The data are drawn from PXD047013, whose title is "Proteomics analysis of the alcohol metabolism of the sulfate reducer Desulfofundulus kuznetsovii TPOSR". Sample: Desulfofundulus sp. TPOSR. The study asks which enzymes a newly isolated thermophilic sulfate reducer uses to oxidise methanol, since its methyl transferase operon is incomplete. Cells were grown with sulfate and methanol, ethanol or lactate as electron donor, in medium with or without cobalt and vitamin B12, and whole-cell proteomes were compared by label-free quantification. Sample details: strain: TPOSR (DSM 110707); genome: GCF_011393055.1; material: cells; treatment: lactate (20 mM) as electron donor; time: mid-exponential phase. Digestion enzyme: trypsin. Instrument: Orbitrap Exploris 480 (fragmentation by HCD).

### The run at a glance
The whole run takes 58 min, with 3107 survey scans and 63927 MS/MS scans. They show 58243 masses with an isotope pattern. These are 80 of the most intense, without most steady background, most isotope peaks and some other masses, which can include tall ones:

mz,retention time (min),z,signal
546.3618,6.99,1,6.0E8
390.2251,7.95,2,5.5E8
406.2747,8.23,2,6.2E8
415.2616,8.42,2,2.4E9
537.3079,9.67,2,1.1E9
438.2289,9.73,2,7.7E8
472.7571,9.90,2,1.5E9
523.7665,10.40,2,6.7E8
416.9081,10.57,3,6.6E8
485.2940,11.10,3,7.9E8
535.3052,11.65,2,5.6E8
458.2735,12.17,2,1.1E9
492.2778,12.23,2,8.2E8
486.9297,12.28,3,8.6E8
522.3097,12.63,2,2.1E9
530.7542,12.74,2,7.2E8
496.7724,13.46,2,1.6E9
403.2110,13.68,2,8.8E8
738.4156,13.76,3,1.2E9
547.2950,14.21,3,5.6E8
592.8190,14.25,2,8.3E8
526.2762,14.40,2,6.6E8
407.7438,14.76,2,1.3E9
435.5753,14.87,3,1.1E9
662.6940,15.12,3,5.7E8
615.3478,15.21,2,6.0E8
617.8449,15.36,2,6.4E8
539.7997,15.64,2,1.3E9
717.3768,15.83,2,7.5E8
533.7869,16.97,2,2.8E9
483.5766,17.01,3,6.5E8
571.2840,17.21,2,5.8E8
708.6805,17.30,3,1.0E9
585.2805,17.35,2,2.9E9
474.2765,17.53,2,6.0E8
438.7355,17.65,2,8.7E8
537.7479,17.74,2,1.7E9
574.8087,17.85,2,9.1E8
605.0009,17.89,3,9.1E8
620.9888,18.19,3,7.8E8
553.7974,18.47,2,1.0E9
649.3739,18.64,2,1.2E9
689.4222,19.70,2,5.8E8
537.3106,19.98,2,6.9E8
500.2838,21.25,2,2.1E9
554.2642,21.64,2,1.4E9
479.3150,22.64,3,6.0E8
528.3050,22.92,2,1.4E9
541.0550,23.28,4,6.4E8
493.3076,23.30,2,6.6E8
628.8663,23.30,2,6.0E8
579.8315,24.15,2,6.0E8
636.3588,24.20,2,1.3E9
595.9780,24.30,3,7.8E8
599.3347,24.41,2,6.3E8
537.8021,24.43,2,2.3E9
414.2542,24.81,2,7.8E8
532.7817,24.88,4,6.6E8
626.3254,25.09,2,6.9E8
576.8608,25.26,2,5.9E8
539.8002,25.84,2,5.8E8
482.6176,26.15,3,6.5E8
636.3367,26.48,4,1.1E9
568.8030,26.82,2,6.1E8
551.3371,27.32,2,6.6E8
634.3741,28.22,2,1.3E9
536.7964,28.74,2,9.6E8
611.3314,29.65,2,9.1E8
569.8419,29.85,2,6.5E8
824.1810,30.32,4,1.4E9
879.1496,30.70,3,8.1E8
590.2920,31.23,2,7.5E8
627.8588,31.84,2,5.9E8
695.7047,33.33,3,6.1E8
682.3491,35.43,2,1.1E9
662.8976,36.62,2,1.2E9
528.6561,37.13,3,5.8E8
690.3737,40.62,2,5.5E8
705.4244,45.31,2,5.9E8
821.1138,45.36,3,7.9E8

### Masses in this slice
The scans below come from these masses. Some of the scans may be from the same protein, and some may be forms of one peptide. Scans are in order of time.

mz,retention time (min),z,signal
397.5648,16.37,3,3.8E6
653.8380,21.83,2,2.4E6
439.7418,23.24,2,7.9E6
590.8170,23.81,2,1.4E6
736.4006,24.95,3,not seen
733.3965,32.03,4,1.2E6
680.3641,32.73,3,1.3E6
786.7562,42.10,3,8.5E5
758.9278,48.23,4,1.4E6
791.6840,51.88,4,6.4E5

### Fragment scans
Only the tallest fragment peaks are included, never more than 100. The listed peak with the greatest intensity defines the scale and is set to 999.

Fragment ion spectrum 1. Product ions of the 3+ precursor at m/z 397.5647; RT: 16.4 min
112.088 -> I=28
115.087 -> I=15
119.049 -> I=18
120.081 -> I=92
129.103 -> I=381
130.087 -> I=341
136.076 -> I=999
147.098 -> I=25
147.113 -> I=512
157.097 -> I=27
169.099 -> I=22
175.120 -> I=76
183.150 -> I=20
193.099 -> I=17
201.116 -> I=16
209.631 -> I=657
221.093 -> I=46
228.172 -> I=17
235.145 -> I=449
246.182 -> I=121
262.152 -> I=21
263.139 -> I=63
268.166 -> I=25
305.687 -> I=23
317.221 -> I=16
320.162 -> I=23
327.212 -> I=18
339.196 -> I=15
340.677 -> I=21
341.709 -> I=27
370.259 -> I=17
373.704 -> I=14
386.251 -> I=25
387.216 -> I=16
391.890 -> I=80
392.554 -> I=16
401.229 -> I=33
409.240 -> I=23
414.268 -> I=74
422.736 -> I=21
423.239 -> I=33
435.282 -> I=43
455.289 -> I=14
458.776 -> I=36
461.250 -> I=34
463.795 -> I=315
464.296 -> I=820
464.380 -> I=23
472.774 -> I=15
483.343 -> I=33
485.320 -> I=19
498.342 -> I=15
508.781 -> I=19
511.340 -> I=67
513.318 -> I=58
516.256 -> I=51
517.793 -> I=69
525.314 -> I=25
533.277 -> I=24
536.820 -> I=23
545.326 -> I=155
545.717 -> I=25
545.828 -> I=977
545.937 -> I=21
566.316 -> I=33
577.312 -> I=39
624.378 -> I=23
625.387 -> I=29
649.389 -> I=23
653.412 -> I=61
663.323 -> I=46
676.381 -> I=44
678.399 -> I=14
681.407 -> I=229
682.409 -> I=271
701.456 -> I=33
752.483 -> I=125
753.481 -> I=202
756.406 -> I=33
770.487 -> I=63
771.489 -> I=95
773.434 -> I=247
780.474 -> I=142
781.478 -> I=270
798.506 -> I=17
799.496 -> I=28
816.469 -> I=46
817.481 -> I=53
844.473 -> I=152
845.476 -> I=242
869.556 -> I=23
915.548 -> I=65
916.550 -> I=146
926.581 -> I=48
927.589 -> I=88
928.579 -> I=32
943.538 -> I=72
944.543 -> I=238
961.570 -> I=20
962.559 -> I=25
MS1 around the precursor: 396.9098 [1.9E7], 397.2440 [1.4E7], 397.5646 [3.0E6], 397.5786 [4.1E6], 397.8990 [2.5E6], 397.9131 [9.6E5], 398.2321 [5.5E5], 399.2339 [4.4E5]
Ions assigned:
* 175.120 = y1
* 209.631 = y3^2
* 533.277 = y4
* 340.677 = y5^2
* 461.250 = y8^2
* 517.793 = y9^2
* 327.212 = b3
* 511.340 = b5
* 773.434 = b7
* 387.216 = b7^2
* 508.781 = b9^2
* 401.229 = y3-NH3
* 201.116 = y3-NH3^2
* 516.256 = y4-NH3
* 663.323 = y5-NH3
* 756.406 = b7-NH3
* 483.343 = a5
* 391.890 = precursor-NH3^3
* 112.088 = imm R-NH3
* 120.081 = imm F
Likeliest peptide: RLGAIFDSRR - 90%
Likely co-fragmented peptide: VYGVTRVPAVK (3+), giving y1 147.113, y2 246.182, b2 263.139, y3 317.221, b3 320.162, b6 676.381, y7 770.487, y8 869.556, y9 926.581, b9 943.538

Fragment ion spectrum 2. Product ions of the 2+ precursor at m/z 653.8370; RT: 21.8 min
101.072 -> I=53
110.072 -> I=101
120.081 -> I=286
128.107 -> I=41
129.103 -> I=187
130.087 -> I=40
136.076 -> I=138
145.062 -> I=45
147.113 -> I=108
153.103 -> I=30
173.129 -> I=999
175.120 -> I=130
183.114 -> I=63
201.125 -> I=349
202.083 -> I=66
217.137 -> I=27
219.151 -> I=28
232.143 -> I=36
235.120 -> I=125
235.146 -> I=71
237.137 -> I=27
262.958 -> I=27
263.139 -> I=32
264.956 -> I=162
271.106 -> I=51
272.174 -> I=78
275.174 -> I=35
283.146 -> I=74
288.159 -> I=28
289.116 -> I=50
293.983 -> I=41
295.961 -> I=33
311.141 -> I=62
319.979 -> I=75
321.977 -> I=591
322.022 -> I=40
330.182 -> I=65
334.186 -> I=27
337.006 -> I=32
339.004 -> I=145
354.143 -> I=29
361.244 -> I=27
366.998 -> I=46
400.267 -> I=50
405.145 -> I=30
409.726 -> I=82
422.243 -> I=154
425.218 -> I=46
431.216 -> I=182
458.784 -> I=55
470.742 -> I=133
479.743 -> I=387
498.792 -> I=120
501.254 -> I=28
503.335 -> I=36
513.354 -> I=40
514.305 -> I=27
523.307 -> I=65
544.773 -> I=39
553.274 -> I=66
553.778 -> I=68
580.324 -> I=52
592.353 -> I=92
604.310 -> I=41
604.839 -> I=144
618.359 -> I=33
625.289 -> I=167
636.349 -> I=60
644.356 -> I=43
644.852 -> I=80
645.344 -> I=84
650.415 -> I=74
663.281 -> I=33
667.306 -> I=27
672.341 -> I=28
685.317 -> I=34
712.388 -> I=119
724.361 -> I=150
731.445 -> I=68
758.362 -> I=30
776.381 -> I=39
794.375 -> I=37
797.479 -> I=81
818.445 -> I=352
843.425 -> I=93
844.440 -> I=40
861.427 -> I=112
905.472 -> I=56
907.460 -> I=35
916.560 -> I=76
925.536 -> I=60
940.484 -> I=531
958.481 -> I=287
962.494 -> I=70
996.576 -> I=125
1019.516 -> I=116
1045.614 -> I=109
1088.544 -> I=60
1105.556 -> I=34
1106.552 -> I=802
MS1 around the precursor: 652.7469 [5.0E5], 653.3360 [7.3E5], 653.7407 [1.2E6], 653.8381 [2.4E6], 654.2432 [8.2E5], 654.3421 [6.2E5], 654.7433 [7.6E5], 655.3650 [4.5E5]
Ions assigned:
* 175.120 = y1
* 425.218 = y3
* 625.289 = y5
* 724.361 = y6
* 861.427 = y7
* 431.216 = y7^2
* 958.481 = y8
* 479.743 = y8^2
* 1105.556 = y9
* 553.274 = y9^2
* 201.125 = b2
* 843.425 = y7-H2O
* 470.742 = y8-H2O^2
* 183.114 = b2-H2O
* 330.182 = b3-H2O
* 173.129 = a2
* 334.186 = internal PHV
* 110.072 = imm H
* 120.081 = imm F
* 136.076 = imm Y
* 553.778 = y9^2+i
* 1106.552 = y9+i
Likeliest peptide: VTFPHVAESYR isolated at M+1 - 99%

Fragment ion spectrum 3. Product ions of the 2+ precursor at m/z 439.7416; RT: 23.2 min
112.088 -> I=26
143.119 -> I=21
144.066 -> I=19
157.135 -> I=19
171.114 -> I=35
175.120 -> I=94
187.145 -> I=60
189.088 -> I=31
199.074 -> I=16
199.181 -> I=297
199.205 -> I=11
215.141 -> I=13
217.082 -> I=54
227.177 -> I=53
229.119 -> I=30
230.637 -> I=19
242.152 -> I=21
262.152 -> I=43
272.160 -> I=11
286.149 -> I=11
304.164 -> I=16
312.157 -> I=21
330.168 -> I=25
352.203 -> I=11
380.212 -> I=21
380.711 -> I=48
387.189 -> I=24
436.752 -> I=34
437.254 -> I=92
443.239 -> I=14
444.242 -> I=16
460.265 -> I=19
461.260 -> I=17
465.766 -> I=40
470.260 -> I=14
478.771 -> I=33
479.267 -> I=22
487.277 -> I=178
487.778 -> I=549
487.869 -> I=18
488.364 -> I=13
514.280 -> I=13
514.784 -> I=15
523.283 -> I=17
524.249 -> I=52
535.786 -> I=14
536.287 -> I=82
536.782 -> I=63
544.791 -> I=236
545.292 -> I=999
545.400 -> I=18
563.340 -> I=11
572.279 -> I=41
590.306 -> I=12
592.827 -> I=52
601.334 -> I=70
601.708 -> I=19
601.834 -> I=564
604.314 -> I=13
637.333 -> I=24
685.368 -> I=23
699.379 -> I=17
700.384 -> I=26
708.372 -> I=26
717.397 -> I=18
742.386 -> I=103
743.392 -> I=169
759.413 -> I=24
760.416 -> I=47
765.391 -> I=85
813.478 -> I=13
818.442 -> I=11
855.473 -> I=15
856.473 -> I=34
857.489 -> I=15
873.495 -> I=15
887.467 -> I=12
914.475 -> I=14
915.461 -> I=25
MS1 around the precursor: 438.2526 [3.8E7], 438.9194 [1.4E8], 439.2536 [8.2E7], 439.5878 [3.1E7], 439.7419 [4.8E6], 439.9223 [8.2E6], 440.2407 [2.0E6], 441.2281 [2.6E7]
Ions assigned:
* 175.120 = y1
* 262.152 = y2
* 524.249 = y4
* 637.333 = y5
* 708.372 = y6
* 765.391 = y7
* 171.114 = b2
* 242.152 = b3
* 143.119 = a2
* 112.088 = imm R-NH3
Likeliest peptide: LGAIFDSR - 90%

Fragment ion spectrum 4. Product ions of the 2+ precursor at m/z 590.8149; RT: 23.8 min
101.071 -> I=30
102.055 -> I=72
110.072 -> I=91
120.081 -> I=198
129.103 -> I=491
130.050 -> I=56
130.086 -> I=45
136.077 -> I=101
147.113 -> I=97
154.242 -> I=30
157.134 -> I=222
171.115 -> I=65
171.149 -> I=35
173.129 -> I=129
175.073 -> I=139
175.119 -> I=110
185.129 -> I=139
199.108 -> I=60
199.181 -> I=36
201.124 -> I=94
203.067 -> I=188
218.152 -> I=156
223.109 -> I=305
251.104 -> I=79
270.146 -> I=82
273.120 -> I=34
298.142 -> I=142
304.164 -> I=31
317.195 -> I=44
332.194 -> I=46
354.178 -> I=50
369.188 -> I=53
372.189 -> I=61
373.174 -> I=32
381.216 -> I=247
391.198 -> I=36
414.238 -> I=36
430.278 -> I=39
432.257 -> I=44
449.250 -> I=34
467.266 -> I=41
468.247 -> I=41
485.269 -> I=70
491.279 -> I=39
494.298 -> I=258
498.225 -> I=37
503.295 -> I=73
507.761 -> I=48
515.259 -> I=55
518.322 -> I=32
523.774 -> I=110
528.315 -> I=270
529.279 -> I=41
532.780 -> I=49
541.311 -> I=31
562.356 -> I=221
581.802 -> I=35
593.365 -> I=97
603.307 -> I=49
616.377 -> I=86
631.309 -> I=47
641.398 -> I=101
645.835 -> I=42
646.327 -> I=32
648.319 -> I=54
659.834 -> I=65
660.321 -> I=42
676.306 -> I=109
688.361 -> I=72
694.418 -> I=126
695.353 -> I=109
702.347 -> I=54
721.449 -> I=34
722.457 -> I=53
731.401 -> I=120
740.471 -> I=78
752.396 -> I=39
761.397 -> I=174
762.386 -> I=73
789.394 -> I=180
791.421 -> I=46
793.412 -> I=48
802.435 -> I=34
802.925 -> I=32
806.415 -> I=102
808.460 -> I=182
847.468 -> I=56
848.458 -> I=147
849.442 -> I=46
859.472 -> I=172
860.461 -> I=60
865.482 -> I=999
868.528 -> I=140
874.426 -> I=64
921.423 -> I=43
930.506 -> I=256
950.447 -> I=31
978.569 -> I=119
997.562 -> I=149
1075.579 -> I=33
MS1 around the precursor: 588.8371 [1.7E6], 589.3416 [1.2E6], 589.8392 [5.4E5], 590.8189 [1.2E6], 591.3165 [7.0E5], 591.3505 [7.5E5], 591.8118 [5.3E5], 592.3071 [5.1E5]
Ions assigned:
* 147.113 = y1
* 218.152 = y2
* 381.216 = y3
* 494.298 = y4
* 593.365 = y5
* 694.418 = y6
* 808.460 = y7
* 865.482 = y8
* 978.569 = y9
* 203.067 = b2
* 373.174 = b4
* 129.103 = y1-H2O
* 130.086 = y1-NH3
* 201.124 = y2-NH3
* 847.468 = y8-H2O
* 848.458 = y8-NH3
* 298.142 = b3-H2O
* 175.073 = a2
* 273.120 = internal GNT
* 372.189 = internal SIGN
* 136.077 = imm Y
Likeliest peptide: DSIGNTVLYAK - 99%

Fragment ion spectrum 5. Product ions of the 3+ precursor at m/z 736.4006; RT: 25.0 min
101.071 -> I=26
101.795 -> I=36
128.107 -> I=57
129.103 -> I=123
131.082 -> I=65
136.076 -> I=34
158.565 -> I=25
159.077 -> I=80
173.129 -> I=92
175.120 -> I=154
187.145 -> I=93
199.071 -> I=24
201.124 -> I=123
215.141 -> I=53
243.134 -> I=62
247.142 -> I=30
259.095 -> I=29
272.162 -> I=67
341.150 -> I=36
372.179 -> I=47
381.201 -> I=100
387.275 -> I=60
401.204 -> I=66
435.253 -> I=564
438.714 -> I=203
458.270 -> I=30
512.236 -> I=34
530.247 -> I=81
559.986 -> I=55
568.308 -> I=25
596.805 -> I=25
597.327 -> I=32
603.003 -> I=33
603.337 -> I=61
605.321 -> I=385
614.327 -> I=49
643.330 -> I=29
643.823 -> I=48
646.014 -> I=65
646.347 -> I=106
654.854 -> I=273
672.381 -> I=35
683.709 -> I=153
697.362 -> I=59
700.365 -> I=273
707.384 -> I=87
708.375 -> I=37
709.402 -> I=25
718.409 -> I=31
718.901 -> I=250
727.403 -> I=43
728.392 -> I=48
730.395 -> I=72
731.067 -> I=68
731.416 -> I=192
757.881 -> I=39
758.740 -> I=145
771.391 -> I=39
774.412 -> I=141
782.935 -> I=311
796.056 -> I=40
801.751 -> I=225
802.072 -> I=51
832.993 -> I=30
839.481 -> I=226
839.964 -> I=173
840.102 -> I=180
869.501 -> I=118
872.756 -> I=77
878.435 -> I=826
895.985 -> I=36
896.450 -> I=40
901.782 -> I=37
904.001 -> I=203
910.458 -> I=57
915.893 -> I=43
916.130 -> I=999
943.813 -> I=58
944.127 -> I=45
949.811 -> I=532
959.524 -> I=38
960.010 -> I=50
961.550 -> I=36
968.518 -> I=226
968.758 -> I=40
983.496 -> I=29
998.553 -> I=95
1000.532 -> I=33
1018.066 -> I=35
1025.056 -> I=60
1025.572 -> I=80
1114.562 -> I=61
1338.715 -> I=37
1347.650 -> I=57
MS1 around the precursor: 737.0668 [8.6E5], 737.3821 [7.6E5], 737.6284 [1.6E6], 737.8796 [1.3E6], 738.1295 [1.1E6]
Ions assigned:
* 175.120 = y1
* 387.275 = y3
* 869.501 = y7
* 435.253 = y7^2
* 605.321 = y10^2
* 654.854 = y11^2
* 718.901 = y12^2
* 782.935 = y13^2
* 839.481 = y14^2
* 904.001 = y15^2
* 968.518 = y16^2
* 646.014 = y16^3
* 1025.056 = y17^2
* 683.709 = y17^3
* 159.077 = b2
* 272.162 = b3
* 401.204 = b4
* 530.247 = b5
* 643.330 = b6
* 771.391 = b7
* 998.553 = b9
* 1338.715 = b12
* 596.805 = y10-NH3^2
* 646.347 = y11-NH3^2
* 774.412 = y13-NH3^2
* 959.524 = y16-H2O^2
* 960.010 = y16-NH3^2
* 512.236 = b5-H2O
* 603.337 = b11-H2O^2
* 131.082 = a2
* 730.395 = precursor-H2O^3
* 341.150 = internal PQD
* 372.179 = internal LEE
* 101.071 = imm Q
Likeliest peptide: SALEELQKVPQDPNRDVLR - 99%

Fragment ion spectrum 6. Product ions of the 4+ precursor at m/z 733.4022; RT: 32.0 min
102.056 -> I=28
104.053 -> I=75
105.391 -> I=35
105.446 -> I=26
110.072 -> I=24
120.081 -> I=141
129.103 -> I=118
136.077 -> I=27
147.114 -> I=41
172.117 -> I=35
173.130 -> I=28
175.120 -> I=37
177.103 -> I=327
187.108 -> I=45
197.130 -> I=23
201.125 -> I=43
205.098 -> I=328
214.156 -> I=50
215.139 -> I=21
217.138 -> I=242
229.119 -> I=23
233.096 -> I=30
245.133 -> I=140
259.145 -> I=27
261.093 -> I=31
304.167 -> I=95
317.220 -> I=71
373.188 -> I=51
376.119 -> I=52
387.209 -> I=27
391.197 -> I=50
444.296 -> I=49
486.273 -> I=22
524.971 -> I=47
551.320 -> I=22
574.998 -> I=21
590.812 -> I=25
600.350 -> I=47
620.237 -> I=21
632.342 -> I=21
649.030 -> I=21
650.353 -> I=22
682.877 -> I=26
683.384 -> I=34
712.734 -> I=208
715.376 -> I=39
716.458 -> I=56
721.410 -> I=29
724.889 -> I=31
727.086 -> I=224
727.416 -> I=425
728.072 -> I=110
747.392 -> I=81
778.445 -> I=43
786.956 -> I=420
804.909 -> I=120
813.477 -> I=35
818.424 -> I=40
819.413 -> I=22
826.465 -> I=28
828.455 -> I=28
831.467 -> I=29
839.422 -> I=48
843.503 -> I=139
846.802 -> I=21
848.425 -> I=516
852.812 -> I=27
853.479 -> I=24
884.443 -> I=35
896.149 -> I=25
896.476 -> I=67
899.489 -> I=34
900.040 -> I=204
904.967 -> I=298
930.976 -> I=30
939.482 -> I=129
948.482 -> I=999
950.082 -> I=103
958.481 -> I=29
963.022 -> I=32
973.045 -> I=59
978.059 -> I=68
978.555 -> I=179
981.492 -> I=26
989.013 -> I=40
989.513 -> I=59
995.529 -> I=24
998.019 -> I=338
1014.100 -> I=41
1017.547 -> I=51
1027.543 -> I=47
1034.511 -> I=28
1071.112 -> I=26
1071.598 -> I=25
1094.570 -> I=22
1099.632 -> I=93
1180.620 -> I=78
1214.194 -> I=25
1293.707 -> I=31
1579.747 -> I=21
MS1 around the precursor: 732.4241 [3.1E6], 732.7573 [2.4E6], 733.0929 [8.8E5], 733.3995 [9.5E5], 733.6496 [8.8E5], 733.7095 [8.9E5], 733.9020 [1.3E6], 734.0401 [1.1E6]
Ions assigned:
* 175.120 = y1
* 444.296 = y4
* 786.956 = y14^2
* 524.971 = y14^3
* 843.503 = y15^2
* 900.040 = y16^2
* 600.350 = y16^3
* 1014.100 = y18^2
* 1071.112 = y19^2
* 1099.632 = y20^2
* 896.149 = y24^3
* 245.133 = b2
* 620.237 = b5
* 778.445 = y14-NH3^2
* 217.138 = a2
* 102.056 = imm E
* 104.053 = imm M
* 110.072 = imm H
* 896.476 = y24^3+i
Likeliest peptide: MLMEDLGNEVILPPRPSKHTLDLGVR - 90%
Likely co-fragmented peptide: GFVSLSDEAIYWDRKDGIK (3+), giving y1 147.114, b2 205.098, b3 304.167, y3 317.220, b4 391.197, y7 831.467, y8 1017.547, y9 1180.620, y10 1293.707

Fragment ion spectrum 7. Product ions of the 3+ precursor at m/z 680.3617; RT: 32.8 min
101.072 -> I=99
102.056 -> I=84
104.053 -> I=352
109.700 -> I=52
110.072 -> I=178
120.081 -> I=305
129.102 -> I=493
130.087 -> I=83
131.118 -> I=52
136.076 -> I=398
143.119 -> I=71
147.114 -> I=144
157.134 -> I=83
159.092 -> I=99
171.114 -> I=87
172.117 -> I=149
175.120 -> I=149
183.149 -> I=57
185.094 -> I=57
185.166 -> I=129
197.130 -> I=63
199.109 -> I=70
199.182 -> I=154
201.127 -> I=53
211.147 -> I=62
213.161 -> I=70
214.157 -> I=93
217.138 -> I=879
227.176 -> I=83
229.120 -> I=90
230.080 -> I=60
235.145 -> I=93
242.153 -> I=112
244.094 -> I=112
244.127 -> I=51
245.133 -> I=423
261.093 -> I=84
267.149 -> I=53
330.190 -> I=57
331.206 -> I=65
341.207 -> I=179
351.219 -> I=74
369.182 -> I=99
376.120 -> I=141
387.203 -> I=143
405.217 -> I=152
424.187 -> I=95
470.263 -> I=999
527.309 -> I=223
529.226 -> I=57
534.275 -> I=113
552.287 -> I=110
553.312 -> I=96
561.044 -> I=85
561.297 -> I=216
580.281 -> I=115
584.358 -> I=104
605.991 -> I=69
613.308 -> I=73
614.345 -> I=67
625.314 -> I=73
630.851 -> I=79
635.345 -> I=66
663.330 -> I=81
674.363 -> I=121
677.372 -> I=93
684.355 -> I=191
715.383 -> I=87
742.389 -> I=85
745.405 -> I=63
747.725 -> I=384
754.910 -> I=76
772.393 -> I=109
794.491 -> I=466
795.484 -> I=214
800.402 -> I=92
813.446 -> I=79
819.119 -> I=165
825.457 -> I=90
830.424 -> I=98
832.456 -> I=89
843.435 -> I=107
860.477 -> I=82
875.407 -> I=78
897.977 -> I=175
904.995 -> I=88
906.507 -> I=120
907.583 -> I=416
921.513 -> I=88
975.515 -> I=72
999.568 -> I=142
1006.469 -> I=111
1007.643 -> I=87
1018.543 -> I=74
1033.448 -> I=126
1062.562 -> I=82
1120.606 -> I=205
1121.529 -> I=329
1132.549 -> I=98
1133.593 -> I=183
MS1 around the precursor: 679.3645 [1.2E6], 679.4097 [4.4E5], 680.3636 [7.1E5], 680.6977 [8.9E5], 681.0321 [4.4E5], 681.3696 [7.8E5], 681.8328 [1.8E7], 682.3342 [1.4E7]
Ions assigned:
* 147.114 = y1
* 584.358 = y5
* 341.207 = y6^2
* 794.491 = y7
* 907.583 = y8
* 832.456 = y15^2
* 897.977 = y16^2
* 245.133 = b2
* 1033.448 = b9
* 129.102 = y1-H2O
* 130.087 = y1-NH3
* 235.145 = y4-H2O^2
* 217.138 = a2
* 674.363 = precursor-H2O^3
* 376.120 = internal MED
* 102.056 = imm E
* 104.053 = imm M
Likeliest peptide: MLMEDLGNEVILPPRPSK - 90%

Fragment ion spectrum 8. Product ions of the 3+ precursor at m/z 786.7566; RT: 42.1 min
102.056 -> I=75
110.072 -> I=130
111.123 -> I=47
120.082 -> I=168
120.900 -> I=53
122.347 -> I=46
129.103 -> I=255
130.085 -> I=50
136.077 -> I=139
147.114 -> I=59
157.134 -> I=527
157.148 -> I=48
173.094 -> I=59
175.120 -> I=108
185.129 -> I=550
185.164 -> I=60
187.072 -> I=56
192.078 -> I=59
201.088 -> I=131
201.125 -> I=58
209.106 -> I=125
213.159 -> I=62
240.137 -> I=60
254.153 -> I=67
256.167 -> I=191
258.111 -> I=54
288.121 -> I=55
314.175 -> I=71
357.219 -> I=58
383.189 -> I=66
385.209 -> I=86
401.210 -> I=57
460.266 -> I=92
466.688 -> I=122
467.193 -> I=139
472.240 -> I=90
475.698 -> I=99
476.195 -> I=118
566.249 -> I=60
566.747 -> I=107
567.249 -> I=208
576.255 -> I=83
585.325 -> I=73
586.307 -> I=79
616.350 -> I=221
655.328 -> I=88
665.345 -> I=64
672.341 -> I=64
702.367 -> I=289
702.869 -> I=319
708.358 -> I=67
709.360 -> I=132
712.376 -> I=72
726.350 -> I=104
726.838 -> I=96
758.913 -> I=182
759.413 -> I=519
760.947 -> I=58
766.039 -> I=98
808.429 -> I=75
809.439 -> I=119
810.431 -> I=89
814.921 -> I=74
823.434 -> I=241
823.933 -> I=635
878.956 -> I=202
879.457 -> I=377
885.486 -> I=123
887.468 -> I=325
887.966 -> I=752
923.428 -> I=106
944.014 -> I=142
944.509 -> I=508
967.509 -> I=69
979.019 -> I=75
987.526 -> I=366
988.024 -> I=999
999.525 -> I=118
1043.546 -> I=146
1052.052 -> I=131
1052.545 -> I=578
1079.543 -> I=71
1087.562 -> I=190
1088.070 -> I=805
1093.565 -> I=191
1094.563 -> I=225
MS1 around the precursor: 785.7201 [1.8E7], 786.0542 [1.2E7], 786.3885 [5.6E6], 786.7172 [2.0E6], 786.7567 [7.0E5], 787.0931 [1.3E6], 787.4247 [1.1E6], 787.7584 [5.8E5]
Ions assigned:
* 175.120 = y1
* 460.266 = y3
* 672.341 = y5
* 616.350 = y10^2
* 702.367 = y12^2
* 758.913 = y13^2
* 823.434 = y14^2
* 887.468 = y15^2
* 944.014 = y16^2
* 987.526 = y17^2
* 1052.052 = y18^2
* 1087.562 = y19^2
* 185.129 = b2
* 256.167 = b3
* 385.209 = b4
* 472.240 = b5
* 585.325 = b6
* 655.328 = y5-NH3
* 726.350 = y6-NH3
* 665.345 = y11-NH3^2
* 814.921 = y14-NH3^2
* 878.956 = y15-NH3^2
* 979.019 = y17-NH3^2
* 1043.546 = y18-NH3^2
* 157.134 = a2
* 288.121 = internal AES
* 314.175 = internal LAE
* 102.056 = imm E
* 136.077 = imm Y
* 702.869 = y12^2+i
* 879.457 = y15-NH3^2+i
Likeliest peptide: ALAESLQELGDLYIVAPDRER - 90%

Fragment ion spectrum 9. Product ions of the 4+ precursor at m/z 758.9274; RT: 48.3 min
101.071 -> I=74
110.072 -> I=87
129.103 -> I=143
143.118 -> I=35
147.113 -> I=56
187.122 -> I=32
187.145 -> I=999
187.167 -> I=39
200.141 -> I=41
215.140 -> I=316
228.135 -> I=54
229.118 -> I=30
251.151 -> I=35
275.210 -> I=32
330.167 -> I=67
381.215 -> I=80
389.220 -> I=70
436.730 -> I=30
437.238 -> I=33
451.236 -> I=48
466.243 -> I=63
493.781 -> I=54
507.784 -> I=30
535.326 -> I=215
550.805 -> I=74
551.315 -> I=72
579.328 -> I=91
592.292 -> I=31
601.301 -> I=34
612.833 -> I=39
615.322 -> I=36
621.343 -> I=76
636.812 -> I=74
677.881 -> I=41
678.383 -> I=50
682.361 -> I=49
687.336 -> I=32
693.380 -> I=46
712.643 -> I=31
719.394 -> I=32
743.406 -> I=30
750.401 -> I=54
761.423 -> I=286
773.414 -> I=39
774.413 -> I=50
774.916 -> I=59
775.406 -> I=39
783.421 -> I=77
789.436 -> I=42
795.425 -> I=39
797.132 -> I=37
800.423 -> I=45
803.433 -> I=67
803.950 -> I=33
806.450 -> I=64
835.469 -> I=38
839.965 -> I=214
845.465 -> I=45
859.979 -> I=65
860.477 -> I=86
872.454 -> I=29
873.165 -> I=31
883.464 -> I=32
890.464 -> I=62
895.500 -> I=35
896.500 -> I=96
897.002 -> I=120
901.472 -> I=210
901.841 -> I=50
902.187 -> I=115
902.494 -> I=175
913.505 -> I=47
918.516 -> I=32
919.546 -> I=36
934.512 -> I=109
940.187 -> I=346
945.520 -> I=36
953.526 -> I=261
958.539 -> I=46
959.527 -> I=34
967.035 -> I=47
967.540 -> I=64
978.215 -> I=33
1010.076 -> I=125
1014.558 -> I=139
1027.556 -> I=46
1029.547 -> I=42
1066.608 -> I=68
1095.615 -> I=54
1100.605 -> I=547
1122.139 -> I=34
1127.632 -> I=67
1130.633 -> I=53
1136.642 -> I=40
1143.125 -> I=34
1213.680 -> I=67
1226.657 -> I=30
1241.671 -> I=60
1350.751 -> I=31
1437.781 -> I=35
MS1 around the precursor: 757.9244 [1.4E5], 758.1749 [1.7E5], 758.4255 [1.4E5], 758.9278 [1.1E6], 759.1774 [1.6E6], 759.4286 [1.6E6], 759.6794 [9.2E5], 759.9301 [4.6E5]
Ions assigned: none made
Likeliest peptide: not identified

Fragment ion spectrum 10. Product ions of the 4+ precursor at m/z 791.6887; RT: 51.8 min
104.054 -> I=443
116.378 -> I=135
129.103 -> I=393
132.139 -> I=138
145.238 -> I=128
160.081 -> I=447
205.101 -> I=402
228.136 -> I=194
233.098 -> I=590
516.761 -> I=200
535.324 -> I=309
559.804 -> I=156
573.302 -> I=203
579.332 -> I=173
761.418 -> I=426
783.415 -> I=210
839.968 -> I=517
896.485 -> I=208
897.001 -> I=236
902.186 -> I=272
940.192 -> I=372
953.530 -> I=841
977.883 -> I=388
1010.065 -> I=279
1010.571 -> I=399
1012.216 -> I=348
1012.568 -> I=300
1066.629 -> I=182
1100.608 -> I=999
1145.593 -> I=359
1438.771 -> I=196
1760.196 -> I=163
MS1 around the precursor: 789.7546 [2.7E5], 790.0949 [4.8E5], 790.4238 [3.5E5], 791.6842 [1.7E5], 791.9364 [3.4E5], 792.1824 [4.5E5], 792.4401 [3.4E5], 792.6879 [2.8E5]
Ions assigned: none made
Likeliest peptide: no peptide assigned

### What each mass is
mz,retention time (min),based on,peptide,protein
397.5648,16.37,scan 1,RLGAIFDSRR,siroheme decarboxylase (A0A1M6L7D8)
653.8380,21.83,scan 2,VTFPHVAESYR isolated at M+1,"Predicted nucleotide-binding protein, sugar kinase/HSP70/actin superfamily (A0A1M6LKE8)"
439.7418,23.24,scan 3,LGAIFDSR,siroheme decarboxylase (A0A1M6L7D8)
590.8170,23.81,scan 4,DSIGNTVLYAK,"Predicted nucleotide-binding protein, sugar kinase/HSP70/actin superfamily (A0A1M6LKE8)"
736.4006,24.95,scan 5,SALEELQKVPQDPNRDVLR,"Predicted nucleotide-binding protein, sugar kinase/HSP70/actin superfamily (A0A1M6LKE8)"
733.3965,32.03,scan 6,MLMEDLGNEVILPPRPSKHTLDLGVR,"Predicted nucleotide-binding protein, sugar kinase/HSP70/actin superfamily (A0A1M6LKE8)"
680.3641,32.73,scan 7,MLMEDLGNEVILPPRPSK,"Predicted nucleotide-binding protein, sugar kinase/HSP70/actin superfamily (A0A1M6LKE8)"
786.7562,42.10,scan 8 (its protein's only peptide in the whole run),ALAESLQELGDLYIVAPDRER,surE (rests on one peptide)
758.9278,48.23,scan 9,unknown,-
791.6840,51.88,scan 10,unknown,-

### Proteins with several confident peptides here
- Scans 1 and 3: 2 peptides of siroheme decarboxylase (SAMN02745219_03072, A0A1M6L7D8, Desulfofundulus thermosubterraneus). These scans cover residues 54-63 of its 156 residues.
- Scans 2, 4, 5, 6 and 7: 5 peptides of Predicted nucleotide-binding protein, sugar kinase/HSP70/actin superfamily (SAMN02745219_03171, A0A1M6LKE8, Desulfofundulus thermosubterraneus). These scans cover residues 4-14, 18-43, 192-210 and 282-292 of its 362 residues.